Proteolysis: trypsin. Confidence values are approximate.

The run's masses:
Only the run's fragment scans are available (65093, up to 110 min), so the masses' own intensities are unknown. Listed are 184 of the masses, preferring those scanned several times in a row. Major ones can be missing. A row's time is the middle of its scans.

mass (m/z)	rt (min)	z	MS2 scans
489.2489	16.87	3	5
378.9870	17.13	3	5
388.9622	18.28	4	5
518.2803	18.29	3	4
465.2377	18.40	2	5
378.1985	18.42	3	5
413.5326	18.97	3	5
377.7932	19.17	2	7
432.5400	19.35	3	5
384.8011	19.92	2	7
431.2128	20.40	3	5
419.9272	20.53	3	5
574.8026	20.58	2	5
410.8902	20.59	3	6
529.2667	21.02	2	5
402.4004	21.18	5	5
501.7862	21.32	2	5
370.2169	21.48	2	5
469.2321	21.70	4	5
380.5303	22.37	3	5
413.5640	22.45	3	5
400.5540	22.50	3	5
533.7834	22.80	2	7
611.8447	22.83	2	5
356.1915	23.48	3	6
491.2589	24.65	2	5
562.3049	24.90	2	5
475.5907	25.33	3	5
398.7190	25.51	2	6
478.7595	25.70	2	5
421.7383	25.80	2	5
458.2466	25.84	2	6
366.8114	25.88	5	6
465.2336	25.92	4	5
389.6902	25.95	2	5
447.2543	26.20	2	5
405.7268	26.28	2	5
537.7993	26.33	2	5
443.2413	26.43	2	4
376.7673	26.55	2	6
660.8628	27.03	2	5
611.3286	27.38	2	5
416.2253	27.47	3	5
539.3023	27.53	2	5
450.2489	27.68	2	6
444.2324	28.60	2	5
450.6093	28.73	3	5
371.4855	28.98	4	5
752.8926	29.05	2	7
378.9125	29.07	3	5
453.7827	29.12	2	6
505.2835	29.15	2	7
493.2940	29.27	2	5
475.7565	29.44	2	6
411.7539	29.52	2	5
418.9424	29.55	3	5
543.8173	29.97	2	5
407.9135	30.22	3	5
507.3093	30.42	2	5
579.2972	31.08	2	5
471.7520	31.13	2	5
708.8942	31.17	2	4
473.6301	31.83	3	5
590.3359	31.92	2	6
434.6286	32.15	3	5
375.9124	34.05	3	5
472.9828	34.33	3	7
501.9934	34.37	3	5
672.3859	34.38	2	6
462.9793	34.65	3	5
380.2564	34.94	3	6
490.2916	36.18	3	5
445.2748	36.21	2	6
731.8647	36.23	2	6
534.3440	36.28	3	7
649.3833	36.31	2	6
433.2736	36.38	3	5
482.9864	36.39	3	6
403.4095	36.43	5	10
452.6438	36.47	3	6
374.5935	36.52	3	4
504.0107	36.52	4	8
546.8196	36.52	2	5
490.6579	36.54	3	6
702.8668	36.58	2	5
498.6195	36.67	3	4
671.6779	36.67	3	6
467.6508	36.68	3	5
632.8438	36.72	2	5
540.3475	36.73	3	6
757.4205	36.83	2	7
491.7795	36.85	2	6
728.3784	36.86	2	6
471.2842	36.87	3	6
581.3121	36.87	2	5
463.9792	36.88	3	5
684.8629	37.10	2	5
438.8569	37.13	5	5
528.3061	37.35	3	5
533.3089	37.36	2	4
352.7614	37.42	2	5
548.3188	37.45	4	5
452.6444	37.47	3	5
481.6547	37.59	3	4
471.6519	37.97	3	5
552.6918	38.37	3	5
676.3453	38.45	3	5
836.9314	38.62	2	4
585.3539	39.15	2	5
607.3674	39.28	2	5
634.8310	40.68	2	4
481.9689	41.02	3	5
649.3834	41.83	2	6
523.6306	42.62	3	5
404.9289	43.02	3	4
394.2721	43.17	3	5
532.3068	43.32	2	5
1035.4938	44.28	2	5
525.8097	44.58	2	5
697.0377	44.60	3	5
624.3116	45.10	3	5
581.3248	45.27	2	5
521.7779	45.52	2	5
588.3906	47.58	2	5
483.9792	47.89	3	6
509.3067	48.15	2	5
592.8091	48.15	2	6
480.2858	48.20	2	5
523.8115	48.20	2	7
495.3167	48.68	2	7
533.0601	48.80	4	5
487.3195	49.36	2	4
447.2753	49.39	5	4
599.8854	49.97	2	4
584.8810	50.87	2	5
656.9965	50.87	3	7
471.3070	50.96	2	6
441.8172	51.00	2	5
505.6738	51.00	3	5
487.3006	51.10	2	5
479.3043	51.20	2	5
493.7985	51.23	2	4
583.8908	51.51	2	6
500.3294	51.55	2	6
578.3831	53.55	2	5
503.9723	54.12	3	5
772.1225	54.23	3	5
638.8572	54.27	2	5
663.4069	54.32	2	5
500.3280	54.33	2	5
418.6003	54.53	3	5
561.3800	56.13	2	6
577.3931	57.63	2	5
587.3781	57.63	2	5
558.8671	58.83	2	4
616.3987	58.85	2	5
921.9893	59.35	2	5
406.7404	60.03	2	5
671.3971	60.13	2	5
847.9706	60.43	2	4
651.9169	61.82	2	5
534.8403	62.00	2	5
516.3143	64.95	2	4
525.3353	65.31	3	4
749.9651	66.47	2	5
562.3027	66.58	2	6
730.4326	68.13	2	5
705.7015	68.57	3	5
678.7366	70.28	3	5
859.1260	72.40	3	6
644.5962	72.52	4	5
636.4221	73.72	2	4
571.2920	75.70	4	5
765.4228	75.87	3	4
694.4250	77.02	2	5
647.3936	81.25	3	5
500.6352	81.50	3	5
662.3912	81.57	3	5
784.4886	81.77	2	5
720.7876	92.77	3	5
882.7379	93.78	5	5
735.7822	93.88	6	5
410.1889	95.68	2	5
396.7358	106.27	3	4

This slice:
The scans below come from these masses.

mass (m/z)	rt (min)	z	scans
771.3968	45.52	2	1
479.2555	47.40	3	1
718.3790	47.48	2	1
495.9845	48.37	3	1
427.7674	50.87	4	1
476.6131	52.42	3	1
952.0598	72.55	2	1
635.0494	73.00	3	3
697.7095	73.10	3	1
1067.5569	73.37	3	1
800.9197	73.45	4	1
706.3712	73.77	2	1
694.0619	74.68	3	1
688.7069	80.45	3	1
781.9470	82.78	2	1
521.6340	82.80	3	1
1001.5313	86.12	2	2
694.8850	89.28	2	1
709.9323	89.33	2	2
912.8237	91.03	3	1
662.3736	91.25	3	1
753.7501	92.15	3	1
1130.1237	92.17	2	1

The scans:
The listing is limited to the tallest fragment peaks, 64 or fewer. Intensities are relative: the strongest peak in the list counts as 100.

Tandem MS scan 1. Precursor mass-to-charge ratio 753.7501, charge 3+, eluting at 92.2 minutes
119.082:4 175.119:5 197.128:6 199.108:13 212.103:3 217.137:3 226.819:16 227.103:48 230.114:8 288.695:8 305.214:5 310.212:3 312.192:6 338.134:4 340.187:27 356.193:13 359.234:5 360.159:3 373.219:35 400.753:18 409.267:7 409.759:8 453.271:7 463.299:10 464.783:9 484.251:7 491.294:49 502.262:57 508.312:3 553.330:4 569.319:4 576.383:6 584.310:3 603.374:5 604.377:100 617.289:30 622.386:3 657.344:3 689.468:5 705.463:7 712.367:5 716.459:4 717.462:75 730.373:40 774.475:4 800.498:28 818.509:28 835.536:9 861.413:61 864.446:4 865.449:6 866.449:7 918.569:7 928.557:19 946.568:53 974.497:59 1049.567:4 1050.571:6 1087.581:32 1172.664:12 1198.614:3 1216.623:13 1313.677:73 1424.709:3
Likeliest peptide: (+304.21)-WLLTQPEILMLDEPTR (prob. 99%)
Fragment ions: 175.119 = y1, 199.108 = internal-PT, 212.103 = internal-TQ-H2O, 227.103 = internal-PE, 230.114 = internal-TQ, 305.214 = tag ion, 340.187 = internal-PEI, 356.193 = y3-NH3, 360.159 = internal-MLD, 373.219 = y3, 453.271 = internal-PEIL, 463.299 = a1, 484.251 = y4-H2O, 491.294 = b1, 502.262 = y4, 576.383 = a2, 584.310 = internal-PEILM, 604.377 = b2, 617.289 = y5, 657.344 = y11(2+), 689.468 = a3, 712.367 = y6-H2O, 717.462 = b3, 730.373 = y6, 800.498 = b4-H2O, 818.509 = b4, 861.413 = y7, 918.569 = a5, 928.557 = b5-H2O, 946.568 = b5, 974.497 = y8, 1087.581 = y9, 1172.664 = b7, 1198.614 = y10-H2O, 1216.623 = y10, 1313.677 = y11, 1424.709 = y12-NH3

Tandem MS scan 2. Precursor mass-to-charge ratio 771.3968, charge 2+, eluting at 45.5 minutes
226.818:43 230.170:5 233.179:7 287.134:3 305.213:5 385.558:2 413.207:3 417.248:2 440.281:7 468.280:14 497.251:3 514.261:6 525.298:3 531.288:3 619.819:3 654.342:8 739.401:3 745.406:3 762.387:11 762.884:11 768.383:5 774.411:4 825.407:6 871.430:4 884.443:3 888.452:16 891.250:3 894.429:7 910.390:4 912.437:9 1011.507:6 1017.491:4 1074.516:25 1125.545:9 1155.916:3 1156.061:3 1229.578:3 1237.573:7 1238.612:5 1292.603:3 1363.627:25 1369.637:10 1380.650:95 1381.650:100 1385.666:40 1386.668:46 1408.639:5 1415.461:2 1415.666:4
Likeliest peptide: (+304.21)-YGENGSVNLER (prob. 99%)
Fragment ions: 287.134 = y2-NH3, 305.213 = tag ion, 417.248 = y3, 440.281 = a1, 468.280 = b1, 514.261 = y4-NH3, 525.298 = b2, 531.288 = y4, 654.342 = b3, 762.387 = precursor-H2O(2+), 762.884 = precursor-NH3(2+), 768.383 = b4, 774.411 = y7, 825.407 = b5, 871.430 = y8-NH3, 884.443 = a6, 888.452 = y8, 894.429 = b6-H2O, 912.437 = b6, 1011.507 = b7, 1017.491 = y9, 1074.516 = y10, 1125.545 = b8

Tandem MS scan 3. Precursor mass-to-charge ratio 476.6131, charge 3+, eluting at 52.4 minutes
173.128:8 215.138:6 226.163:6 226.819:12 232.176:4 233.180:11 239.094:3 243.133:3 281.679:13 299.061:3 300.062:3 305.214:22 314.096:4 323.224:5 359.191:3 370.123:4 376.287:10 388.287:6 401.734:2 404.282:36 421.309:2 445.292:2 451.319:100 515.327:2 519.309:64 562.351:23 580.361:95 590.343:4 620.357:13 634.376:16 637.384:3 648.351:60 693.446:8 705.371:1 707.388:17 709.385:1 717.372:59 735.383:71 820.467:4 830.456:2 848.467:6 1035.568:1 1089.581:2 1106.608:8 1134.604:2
Likeliest peptide: (+304.21)-VDESLEK(+304.21) (prob. 98%)
Fragment ions: 215.138 = internal-LE-CO, 226.163 = y1(2+), 243.133 = internal-LE, 281.679 = y2-H2O(2+), 305.214 = tag ion, 376.287 = a1, 404.282 = b1, 451.319 = y1, 519.309 = b2, 562.351 = y2-H2O, 580.361 = y2, 620.357 = a3, 648.351 = b3, 693.446 = y3, 707.388 = a4, 717.372 = b4-H2O, 735.383 = b4, 820.467 = a5, 830.456 = b5-H2O, 848.467 = b5

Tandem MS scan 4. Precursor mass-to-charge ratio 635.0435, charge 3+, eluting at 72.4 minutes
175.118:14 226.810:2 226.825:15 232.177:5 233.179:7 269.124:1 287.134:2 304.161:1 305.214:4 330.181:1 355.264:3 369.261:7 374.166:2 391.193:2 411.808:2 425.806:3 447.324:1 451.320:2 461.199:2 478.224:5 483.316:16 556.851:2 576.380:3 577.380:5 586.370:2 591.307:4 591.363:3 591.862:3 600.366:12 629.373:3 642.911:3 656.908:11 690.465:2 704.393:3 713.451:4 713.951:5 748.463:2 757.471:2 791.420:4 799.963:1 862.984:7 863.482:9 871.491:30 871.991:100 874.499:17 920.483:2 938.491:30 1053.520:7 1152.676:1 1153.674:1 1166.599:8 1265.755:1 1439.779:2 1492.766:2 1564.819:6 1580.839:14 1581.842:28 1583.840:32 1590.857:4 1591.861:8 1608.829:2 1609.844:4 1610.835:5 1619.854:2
Likeliest peptide: (+304.21)-K(+304.21)IDFSLISSER (prob. 99%)
Fragment ions: 175.118 = y1, 287.134 = y2-NH3, 304.161 = y2, 305.214 = tag ion, 369.261 = b1(2+), 374.166 = y3-NH3, 391.193 = y3, 425.806 = b2(2+), 461.199 = y4-NH3, 478.224 = y4, 483.316 = b3(2+), 556.851 = b4(2+), 591.307 = y5, 591.363 = b5-H2O(2+), 591.862 = b5-H2O(2+)+i, 600.366 = b5(2+), 629.373 = precursor-NH3(3+), 656.908 = b6(2+), 704.393 = y6, 713.451 = b7(2+), 713.951 = b7(2+)+i, 791.420 = y7, 920.483 = y8-H2O, 938.491 = y8, 1053.520 = y9, 1166.599 = y10

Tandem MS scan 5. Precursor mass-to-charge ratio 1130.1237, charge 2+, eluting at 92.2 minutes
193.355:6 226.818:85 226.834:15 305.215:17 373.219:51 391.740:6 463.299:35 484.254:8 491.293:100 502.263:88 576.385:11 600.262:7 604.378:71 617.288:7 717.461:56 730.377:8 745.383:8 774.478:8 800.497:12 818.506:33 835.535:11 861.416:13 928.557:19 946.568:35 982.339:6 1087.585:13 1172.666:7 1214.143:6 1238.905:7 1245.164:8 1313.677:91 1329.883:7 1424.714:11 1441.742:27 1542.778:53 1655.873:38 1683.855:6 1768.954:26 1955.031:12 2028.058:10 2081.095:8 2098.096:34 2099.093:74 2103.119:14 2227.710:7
The same neutral mass as scan 1, in a different charge state and at about the same time. The peaks in common include that scan's b7, y3, y4, y5, y6, y7, y9 and y11.
Likeliest peptide: (+304.21)-WLLTQPEILMLDEPTR (prob. 99%)
Fragment ions: 305.215 = tag ion, 373.219 = y3, 463.299 = a1, 484.254 = y4-H2O, 491.293 = b1, 502.263 = y4, 576.385 = a2, 600.262 = y5-NH3, 604.378 = b2, 617.288 = y5, 717.461 = b3, 730.377 = y6, 800.497 = b4-H2O, 818.506 = b4, 861.416 = y7, 928.557 = b5-H2O, 946.568 = b5, 1087.585 = y9, 1172.666 = b7, 1313.677 = y11, 1424.714 = y12-NH3, 1441.742 = y12, 1542.778 = y13, 1655.873 = y14, 1768.954 = y15

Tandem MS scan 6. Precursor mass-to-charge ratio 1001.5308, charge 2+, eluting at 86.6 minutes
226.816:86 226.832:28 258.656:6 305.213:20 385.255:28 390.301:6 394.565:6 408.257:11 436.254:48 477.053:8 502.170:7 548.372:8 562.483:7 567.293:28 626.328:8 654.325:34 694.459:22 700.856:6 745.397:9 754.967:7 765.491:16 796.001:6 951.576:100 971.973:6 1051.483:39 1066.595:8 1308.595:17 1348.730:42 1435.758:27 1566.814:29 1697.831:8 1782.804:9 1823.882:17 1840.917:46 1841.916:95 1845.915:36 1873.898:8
Likeliest peptide: (+304.21)-MMSPNADWAPVLPIR (prob. 99%)
Fragment ions: 305.213 = tag ion, 385.255 = y3, 408.257 = a1, 436.254 = b1, 567.293 = b2, 626.328 = a3, 654.325 = b3, 694.459 = y6, 765.491 = y7, 951.576 = y8, 1051.483 = b7, 1066.595 = y9, 1308.595 = b9, 1348.730 = y12, 1435.758 = y13, 1566.814 = y14, 1697.831 = b13-NH3

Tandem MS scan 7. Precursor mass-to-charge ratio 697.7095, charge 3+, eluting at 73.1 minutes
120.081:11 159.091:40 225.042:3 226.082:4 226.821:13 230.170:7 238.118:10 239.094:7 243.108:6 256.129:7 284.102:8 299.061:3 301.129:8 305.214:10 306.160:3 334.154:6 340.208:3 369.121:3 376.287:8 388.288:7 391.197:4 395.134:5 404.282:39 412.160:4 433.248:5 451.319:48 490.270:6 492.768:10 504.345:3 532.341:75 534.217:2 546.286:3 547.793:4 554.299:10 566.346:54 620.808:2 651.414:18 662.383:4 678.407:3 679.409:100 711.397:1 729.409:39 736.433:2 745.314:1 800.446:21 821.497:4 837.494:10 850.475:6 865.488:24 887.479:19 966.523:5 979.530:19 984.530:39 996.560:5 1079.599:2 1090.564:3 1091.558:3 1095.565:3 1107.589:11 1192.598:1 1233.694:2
Likeliest peptide: (+304.21)-VQFWNQPSAYDK(+304.21) (prob. 99%)
Fragment ions: 120.081 = F immonium, 159.091 = W immonium, 238.118 = internal-PSA-H2O, 243.108 = internal-NQ, 256.129 = internal-PSA, 301.129 = internal-WN, 305.214 = tag ion, 306.160 = internal-FW-CO, 334.154 = internal-FW, 376.287 = a1, 404.282 = b1, 451.319 = y1, 492.768 = y6(2+), 504.345 = a2, 532.341 = b2, 534.217 = internal-PSAYD, 547.793 = y7-H2O(2+), 566.346 = y2, 651.414 = a3, 662.383 = b3-NH3, 679.409 = b3, 711.397 = y3-H2O, 729.409 = y3, 800.446 = y4, 837.494 = a4, 865.488 = b4, 887.479 = y5, 966.523 = y6-H2O, 979.530 = b5, 984.530 = y6, 1079.599 = a6, 1090.564 = b6-NH3, 1095.565 = y7-NH3, 1107.589 = b6

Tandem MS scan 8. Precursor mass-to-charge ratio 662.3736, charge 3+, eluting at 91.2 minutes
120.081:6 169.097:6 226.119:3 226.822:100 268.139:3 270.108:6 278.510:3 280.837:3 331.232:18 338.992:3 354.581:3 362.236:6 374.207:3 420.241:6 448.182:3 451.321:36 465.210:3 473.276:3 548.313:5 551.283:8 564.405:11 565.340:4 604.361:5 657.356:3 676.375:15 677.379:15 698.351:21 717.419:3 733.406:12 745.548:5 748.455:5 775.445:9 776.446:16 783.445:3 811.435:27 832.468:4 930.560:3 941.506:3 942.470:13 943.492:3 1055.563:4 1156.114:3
Likeliest peptide: (+304.21)-N(+0.98)MFLMLGPDPLK(+304.21) (prob. 99%)
Fragment ions: 120.081 = F immonium, 270.108 = internal-GPD, 331.232 = y3(2+), 420.241 = b1, 451.321 = y1, 551.283 = b2, 564.405 = y2, 698.351 = b3, 783.445 = y11(2+), 811.435 = b4, 930.560 = y6, 942.470 = b5, 1055.563 = b6

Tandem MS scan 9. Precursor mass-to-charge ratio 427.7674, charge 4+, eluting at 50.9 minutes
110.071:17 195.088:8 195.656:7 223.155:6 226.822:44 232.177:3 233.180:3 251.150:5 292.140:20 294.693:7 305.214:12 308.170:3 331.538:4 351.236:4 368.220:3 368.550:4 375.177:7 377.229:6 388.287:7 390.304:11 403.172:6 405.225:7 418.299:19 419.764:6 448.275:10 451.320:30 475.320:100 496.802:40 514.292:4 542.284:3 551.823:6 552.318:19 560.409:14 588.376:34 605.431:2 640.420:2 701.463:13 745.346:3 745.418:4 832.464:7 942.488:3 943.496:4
Likeliest peptide: (+304.21)-IGIQPGHIHK(+304.21) (prob. 99%)
Fragment ions: 110.071 = H immonium, 195.088 = internal-GH, 223.155 = internal-HI-CO, 251.150 = internal-HI, 292.140 = internal-PGH, 294.693 = y2(2+), 305.214 = tag ion, 308.170 = internal-GHI, 331.538 = y6(3+), 351.236 = y3(2+), 390.304 = a1, 405.225 = internal-PGHI, 418.299 = b1, 419.764 = y4(2+), 448.275 = y5(2+), 451.320 = y1, 475.320 = b2, 496.802 = y6(2+), 542.284 = internal-PGHIH, 552.318 = y7-NH3(2+), 560.409 = a3, 588.376 = y2, 701.463 = y3

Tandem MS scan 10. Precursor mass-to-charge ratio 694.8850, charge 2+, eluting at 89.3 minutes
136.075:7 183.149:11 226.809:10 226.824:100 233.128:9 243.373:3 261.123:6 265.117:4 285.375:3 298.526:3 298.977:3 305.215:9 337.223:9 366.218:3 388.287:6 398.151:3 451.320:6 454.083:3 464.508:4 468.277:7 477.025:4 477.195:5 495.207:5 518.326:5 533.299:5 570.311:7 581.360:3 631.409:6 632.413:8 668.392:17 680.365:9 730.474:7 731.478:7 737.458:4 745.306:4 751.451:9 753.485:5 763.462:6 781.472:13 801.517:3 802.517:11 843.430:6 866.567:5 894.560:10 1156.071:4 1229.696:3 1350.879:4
Likeliest peptide: (+304.21)-YLSLLPYTD (prob. 99%)
Fragment ions: 136.075 = Y immonium, 305.215 = tag ion, 398.151 = y3, 468.277 = b1, 477.195 = y4-H2O, 495.207 = y4, 581.360 = b2, 668.392 = b3, 753.485 = a4, 763.462 = b4-H2O, 781.472 = b4, 866.567 = a5, 894.560 = b5

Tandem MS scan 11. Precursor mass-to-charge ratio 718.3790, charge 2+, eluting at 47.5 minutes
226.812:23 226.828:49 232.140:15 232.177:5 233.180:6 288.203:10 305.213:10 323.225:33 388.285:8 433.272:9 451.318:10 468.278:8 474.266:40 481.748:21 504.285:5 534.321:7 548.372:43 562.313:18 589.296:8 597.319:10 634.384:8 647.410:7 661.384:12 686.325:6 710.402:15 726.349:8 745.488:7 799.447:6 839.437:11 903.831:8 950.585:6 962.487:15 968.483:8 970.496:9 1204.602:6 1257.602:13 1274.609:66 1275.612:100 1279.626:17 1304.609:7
Likeliest peptide: (+304.21)-YEIHDIEGR (prob. 99%)
Fragment ions: 232.140 = y2, 305.213 = tag ion, 468.278 = b1, 474.266 = y4, 481.748 = b5(2+), 589.296 = y5, 597.319 = b2, 710.402 = b3, 726.349 = y6, 839.437 = y7, 962.487 = b5, 968.483 = y8, 1204.602 = b7

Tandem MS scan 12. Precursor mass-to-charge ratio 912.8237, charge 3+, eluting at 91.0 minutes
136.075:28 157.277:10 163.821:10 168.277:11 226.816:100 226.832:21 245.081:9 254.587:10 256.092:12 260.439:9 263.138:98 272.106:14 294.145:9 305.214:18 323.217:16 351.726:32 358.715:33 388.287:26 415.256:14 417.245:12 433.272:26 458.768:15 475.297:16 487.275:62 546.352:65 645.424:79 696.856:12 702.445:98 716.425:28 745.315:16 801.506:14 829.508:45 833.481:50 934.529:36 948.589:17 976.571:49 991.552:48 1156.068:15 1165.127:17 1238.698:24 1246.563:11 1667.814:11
Likeliest peptide: (+304.21)-GAIVGMTGYGESAPADK(+304.21)LFPF (prob. 90%)
Fragment ions: 136.075 = Y immonium, 263.138 = y2, 305.214 = tag ion, 415.256 = b2-H2O, 433.272 = b2, 546.352 = b3, 645.424 = b4, 702.445 = b5, 716.425 = internal-PADK(+304.21), 829.508 = internal-PADK(+304.21)L, 833.481 = b6, 934.529 = b7, 976.571 = internal-PADK(+304.21)LF, 991.552 = b8, 1238.698 = y8

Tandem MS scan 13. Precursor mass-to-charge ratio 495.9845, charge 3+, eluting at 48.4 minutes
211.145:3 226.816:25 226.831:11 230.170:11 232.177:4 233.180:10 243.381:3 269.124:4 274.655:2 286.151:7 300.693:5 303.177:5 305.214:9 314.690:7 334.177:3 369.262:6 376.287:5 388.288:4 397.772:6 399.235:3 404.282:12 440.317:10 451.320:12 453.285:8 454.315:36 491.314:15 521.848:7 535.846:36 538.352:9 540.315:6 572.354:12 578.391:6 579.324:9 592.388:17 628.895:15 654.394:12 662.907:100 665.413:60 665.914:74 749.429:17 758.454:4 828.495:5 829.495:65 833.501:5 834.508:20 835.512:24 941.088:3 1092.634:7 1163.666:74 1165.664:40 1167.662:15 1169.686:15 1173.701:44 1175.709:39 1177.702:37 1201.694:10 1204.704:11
Likeliest peptide: (+304.21)-K(+304.21)GIYIQR (prob. 90%)
Fragment ions: 286.151 = y2-NH3, 303.177 = y2, 305.214 = tag ion, 369.262 = b1(2+), 397.772 = b2(2+), 399.235 = y3-NH3, 454.315 = b3(2+), 535.846 = b4(2+), 579.324 = y4, 592.388 = b5(2+), 749.429 = y6

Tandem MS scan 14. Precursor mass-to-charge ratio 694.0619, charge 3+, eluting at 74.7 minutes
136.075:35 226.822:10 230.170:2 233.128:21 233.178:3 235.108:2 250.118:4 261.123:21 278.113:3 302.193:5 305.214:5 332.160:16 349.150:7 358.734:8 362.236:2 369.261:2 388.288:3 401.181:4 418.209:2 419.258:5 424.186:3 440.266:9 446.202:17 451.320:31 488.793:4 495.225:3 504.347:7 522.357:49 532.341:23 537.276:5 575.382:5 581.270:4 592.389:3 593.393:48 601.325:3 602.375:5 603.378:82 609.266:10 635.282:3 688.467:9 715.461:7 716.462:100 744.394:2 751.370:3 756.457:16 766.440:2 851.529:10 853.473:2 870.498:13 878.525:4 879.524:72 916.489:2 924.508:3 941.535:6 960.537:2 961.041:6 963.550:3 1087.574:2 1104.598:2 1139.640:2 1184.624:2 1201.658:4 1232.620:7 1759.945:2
Likeliest peptide: (+304.21)-GGIAIYPYANYAAK(+304.21) (prob. 99%)
Fragment ions: 136.075 = Y immonium, 233.128 = internal-YP-CO, 235.108 = internal-YA, 250.118 = internal-NY-CO, 261.123 = internal-YP, 278.113 = internal-NY, 305.214 = tag ion, 332.160 = internal-PYA, 349.150 = internal-YAN, 362.236 = b1, 419.258 = b2, 424.186 = internal-YPY, 446.202 = internal-PYAN, 451.320 = y1, 495.225 = internal-YPYA, 504.347 = a3, 522.357 = y2, 532.341 = b3, 575.382 = y3-H2O, 593.393 = y3, 601.325 = y8(2+), 603.378 = b4, 609.266 = internal-PYANY, 688.467 = a5, 716.462 = b5, 756.457 = y4, 851.529 = a6, 853.473 = y5-NH3, 870.498 = y5, 879.524 = b6, 924.508 = y6-NH3, 941.535 = y6, 1087.574 = y7-NH3, 1104.598 = y7, 1139.640 = b8, 1184.624 = y8-NH3, 1201.658 = y8

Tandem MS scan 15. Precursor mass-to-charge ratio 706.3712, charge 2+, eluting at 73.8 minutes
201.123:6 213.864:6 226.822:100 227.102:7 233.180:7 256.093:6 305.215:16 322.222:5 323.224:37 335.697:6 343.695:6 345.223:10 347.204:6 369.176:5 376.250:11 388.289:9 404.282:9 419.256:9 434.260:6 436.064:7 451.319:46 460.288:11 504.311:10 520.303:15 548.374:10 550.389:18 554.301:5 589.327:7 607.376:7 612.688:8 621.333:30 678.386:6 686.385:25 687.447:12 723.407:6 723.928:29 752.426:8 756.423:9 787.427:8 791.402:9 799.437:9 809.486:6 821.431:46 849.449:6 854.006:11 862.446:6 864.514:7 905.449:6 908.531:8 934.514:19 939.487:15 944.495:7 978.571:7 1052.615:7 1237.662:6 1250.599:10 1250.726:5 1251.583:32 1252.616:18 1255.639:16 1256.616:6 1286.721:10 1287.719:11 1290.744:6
Likeliest peptide: (+304.21)-EEIDAFLDR (prob. 90%)
Fragment ions: 305.215 = tag ion, 434.260 = b1, 621.333 = y5, 791.402 = b4, 849.449 = y7, 862.446 = b5

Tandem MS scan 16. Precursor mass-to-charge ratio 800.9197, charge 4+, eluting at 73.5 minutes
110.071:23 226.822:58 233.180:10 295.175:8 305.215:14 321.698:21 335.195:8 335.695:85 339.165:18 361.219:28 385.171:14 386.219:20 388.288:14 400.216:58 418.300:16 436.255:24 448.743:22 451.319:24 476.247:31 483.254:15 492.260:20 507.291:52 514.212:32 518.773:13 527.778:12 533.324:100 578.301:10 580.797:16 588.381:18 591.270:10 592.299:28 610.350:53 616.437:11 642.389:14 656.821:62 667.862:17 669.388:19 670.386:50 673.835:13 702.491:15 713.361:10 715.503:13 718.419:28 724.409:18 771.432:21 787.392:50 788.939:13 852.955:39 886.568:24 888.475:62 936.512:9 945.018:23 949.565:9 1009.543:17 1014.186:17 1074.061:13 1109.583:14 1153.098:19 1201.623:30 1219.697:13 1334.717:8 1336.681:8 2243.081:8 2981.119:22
Likeliest peptide: (+304.21)-LDHEPSAEEIAEQLDK(+304.21)PVDDVSR (prob. 99%)
Fragment ions: 110.071 = H immonium, 305.215 = tag ion, 335.695 = b3(2+), 361.219 = y3, 385.171 = internal-EPSA, 400.216 = b4(2+), 418.300 = b1, 448.743 = b5(2+), 476.247 = y4, 483.254 = b6-H2O(2+), 492.260 = b6(2+), 514.212 = internal-PSAEE, 518.773 = b7-H2O(2+), 527.778 = b7(2+), 533.324 = b2, 591.270 = y5, 592.299 = b8(2+), 610.350 = y8(2+), 642.389 = a3, 656.821 = b9(2+), 667.862 = y9(2+), 670.386 = b3, 713.361 = b10(2+), 724.409 = y10(2+), 787.392 = y7, 852.955 = y12(2+), 888.475 = y13(2+), 936.512 = y14-NH3(2+), 945.018 = y14(2+), 1009.543 = y15(2+), 1074.061 = y16(2+), 1109.583 = y17(2+), 1153.098 = y18(2+), 1201.623 = y19(2+), 1219.697 = y8, 1334.717 = y9

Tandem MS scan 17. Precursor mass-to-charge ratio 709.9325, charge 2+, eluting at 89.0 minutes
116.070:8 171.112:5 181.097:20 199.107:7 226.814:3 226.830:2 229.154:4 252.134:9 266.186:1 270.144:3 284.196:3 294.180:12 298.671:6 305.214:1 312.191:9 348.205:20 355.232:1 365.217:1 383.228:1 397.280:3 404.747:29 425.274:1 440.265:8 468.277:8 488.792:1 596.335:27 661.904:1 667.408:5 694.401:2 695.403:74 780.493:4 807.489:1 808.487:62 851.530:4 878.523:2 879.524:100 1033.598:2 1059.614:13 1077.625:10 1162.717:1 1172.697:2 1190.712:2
Likeliest peptide: (+304.21)-YQVLAPTLIP (prob. 99%)
Fragment ions: 116.070 = y1, 171.112 = internal-PT-CO, 181.097 = internal-PT-H2O, 199.107 = internal-PT, 229.154 = y2, 252.134 = internal-APT-H2O, 270.144 = internal-APT, 284.196 = internal-VLA, 294.180 = internal-PTL-H2O, 305.214 = tag ion, 312.191 = internal-PTL, 383.228 = internal-LAPT, 425.274 = y4-H2O, 468.277 = b1, 596.335 = b2, 667.408 = a3, 695.403 = b3, 780.493 = a4, 808.487 = b4, 851.530 = a5, 879.524 = b5, 1059.614 = b7-H2O, 1077.625 = b7, 1162.717 = a8, 1172.697 = b8-H2O, 1190.712 = b8

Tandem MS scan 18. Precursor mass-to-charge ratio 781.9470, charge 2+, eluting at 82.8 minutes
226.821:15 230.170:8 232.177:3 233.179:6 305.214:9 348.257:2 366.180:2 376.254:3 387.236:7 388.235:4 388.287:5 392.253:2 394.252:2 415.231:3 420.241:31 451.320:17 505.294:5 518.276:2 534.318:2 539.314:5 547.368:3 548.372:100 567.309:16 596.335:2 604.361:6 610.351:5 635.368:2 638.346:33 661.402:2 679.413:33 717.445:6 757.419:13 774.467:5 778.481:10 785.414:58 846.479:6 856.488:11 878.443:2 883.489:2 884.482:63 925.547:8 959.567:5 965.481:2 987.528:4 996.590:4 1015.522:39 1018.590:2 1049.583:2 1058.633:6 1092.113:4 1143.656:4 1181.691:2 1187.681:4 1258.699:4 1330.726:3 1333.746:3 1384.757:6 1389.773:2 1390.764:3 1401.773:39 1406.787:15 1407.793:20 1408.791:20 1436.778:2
Likeliest peptide: (+304.21)-DFAFVMPK(+304.21) (prob. 99%)
Fragment ions: 305.214 = tag ion, 366.180 = internal-FAF, 420.241 = b1, 451.320 = y1, 539.314 = a2, 548.372 = y2, 567.309 = b2, 610.351 = a3, 638.346 = b3, 661.402 = y3-H2O, 679.413 = y3, 757.419 = a4, 778.481 = y4, 785.414 = b4, 856.488 = a5, 884.482 = b5, 925.547 = y5, 987.528 = a6, 996.590 = y6, 1015.522 = b6, 1143.656 = y7
Likely also present: (+304.21)-AEVIGPFLTGVR (2+, m/z 781.96): 505.294 = b2, 604.361 = b3, 717.445 = b4, 774.467 = b5, 846.479 = y8, 959.567 = y9, 1018.590 = b7, 1058.633 = y10, 1187.681 = y11

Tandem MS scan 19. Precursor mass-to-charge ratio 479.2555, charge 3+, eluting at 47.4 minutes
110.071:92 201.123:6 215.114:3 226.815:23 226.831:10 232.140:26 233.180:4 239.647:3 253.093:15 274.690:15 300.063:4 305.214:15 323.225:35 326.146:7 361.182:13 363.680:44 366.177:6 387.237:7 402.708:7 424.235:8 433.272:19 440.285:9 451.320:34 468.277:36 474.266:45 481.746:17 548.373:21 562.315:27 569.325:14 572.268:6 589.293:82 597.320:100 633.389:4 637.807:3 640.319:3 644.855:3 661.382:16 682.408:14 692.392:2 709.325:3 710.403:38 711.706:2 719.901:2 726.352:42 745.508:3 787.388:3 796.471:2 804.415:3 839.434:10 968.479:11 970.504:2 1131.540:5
The same neutral mass as scan 11, at another charge and at about the same time. Shared peaks include scan 11's b3, b5(2+), y2, y4, y5, y6, y7 and y8.
Likeliest peptide: (+304.21)-YEIHDIEGR (prob. 99%)
Fragment ions: 110.071 = H immonium, 215.114 = y2-NH3, 232.140 = y2, 253.093 = internal-HD, 305.214 = tag ion, 361.182 = y3, 363.680 = y6(2+), 366.177 = internal-IHD, 424.235 = b4(2+), 440.285 = a1, 468.277 = b1, 474.266 = y4, 481.746 = b5(2+), 569.325 = a2, 572.268 = y5-NH3, 589.293 = y5, 597.320 = b2, 682.408 = a3, 692.392 = b3-H2O, 709.325 = y6-NH3, 710.403 = b3, 726.352 = y6, 839.434 = y7, 968.479 = y8

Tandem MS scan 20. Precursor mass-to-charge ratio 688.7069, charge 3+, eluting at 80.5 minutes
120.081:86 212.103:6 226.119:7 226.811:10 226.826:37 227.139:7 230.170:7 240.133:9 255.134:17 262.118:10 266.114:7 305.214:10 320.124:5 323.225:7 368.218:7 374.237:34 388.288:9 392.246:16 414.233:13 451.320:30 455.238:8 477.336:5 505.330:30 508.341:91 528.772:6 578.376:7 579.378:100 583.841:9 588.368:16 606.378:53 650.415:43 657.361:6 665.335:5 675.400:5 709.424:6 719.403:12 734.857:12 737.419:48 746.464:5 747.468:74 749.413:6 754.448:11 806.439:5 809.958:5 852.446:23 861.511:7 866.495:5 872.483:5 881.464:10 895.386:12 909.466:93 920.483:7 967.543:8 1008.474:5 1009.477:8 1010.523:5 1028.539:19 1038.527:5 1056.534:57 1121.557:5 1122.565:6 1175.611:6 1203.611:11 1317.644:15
Likeliest peptide: (+304.21)-SITMN(+0.98)GFFNPAAGK(+304.21) (prob. 99%)
Fragment ions: 120.081 = F immonium, 212.103 = internal-NP, 240.133 = internal-PAA, 262.118 = internal-FN, 305.214 = tag ion, 320.124 = internal-N(+0.98)GF, 374.237 = y5(2+), 392.246 = b1, 451.320 = y1, 477.336 = a2, 505.330 = b2, 508.341 = y2, 579.378 = y3, 588.368 = b3-H2O, 606.378 = b3, 650.415 = y4, 709.424 = a4, 719.403 = b4-H2O, 737.419 = b4, 747.468 = y5, 852.446 = b5, 861.511 = y6, 909.466 = b6, 1028.539 = a7, 1038.527 = b7-H2O, 1056.534 = b7, 1175.611 = a8, 1203.611 = b8, 1317.644 = b9

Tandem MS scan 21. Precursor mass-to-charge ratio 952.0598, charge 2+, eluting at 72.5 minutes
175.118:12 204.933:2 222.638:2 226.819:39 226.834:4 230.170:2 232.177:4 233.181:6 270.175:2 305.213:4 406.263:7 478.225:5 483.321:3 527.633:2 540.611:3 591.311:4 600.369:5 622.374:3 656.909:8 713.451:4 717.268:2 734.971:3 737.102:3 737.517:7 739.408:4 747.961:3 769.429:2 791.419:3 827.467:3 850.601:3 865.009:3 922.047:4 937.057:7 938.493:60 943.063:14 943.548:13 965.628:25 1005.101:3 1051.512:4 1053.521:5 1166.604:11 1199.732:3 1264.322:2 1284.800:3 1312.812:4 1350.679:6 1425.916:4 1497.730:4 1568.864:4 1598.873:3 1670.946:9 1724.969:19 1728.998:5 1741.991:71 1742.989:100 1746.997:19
The same neutral mass as scan 4, at another charge and at about the same time. The peaks in common include scan 4's b7(2+), y1, y4, y5, y7, y8, y9 and y10.
Likeliest peptide: (+304.21)-K(+304.21)IDFSLISSER (prob. 99%)
Fragment ions: 175.118 = y1, 305.213 = tag ion, 478.225 = y4, 591.311 = y5, 600.369 = b5(2+), 656.909 = b6(2+), 713.451 = b7(2+), 737.517 = b1, 747.961 = b8-H2O(2+), 791.419 = y7, 850.601 = b2, 865.009 = b10(2+), 938.493 = y8, 943.063 = precursor-H2O(2+), 943.548 = precursor-NH3(2+), 965.628 = b3, 1053.521 = y9, 1166.604 = y10, 1199.732 = b5, 1312.812 = b6, 1728.998 = b10

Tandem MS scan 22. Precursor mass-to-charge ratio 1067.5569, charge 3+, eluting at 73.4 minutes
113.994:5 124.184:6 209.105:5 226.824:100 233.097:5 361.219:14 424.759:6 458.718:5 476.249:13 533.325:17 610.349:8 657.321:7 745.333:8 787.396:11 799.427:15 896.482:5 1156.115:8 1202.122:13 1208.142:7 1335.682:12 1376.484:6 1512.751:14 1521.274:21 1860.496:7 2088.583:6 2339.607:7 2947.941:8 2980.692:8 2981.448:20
Same neutral mass as scan 16, in a different charge state and at about the same time. Recurring here: scan 16's b2, y3, y4, y7 and y8(2+).
Likeliest peptide: (+304.21)-LDHEPSAEEIAEQLDK(+304.21)PVDDVSR (prob. 90%)
Fragment ions: 361.219 = y3, 476.249 = y4, 533.325 = b2, 610.349 = y8(2+), 787.396 = y7, 799.427 = b4, 896.482 = b5

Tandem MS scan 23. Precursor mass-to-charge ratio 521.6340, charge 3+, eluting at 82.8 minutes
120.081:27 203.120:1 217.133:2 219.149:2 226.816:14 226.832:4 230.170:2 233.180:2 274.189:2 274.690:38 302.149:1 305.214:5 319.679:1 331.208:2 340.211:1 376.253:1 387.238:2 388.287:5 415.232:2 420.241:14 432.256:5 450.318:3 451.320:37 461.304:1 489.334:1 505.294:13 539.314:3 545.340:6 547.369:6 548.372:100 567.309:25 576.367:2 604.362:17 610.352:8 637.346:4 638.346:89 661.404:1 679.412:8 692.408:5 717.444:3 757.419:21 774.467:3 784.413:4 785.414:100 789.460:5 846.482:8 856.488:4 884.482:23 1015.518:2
The same neutral mass as scan 18, at another charge and at about the same time. The peaks in common include that scan's b2, b3, b4, b5, b6, y1, y2 and y3.
Likeliest peptide: (+304.21)-DFAFVMPK(+304.21) (prob. 99%)
Fragment ions: 120.081 = F immonium, 274.690 = y2(2+), 305.214 = tag ion, 340.211 = y3(2+), 420.241 = b1, 451.320 = y1, 539.314 = a2, 548.372 = y2, 567.309 = b2, 610.352 = a3, 638.346 = b3, 661.404 = y3-H2O, 679.412 = y3, 757.419 = a4, 785.414 = b4, 856.488 = a5, 884.482 = b5, 1015.518 = b6

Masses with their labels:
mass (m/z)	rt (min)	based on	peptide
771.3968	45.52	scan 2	(+304.21)-YGENGSVNLER
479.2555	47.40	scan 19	(+304.21)-YEIHDIEGR
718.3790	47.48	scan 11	(+304.21)-YEIHDIEGR
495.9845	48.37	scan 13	(+304.21)-K(+304.21)GIYIQR
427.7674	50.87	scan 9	(+304.21)-IGIQPGHIHK(+304.21)
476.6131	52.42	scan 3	(+304.21)-VDESLEK(+304.21)
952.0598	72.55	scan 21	(+304.21)-K(+304.21)IDFSLISSER
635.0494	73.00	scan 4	(+304.21)-K(+304.21)IDFSLISSER
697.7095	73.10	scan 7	(+304.21)-VQFWNQPSAYDK(+304.21)
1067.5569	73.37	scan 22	(+304.21)-LDHEPSAEEIAEQLDK(+304.21)PVDDVSR
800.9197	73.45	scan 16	(+304.21)-LDHEPSAEEIAEQLDK(+304.21)PVDDVSR
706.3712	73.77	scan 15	(+304.21)-EEIDAFLDR
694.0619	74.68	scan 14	(+304.21)-GGIAIYPYANYAAK(+304.21)
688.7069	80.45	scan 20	(+304.21)-SITMN(+0.98)GFFNPAAGK(+304.21)
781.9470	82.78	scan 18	(+304.21)-DFAFVMPK(+304.21)
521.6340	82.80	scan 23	(+304.21)-DFAFVMPK(+304.21)
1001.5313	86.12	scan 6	(+304.21)-MMSPNADWAPVLPIR
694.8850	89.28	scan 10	(+304.21)-YLSLLPYTD
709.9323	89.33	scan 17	(+304.21)-YQVLAPTLIP
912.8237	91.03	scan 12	(+304.21)-GAIVGMTGYGESAPADK(+304.21)LFPF
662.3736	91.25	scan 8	(+304.21)-N(+0.98)MFLMLGPDPLK(+304.21)
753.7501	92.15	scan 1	(+304.21)-WLLTQPEILMLDEPTR
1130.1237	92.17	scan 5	(+304.21)-WLLTQPEILMLDEPTR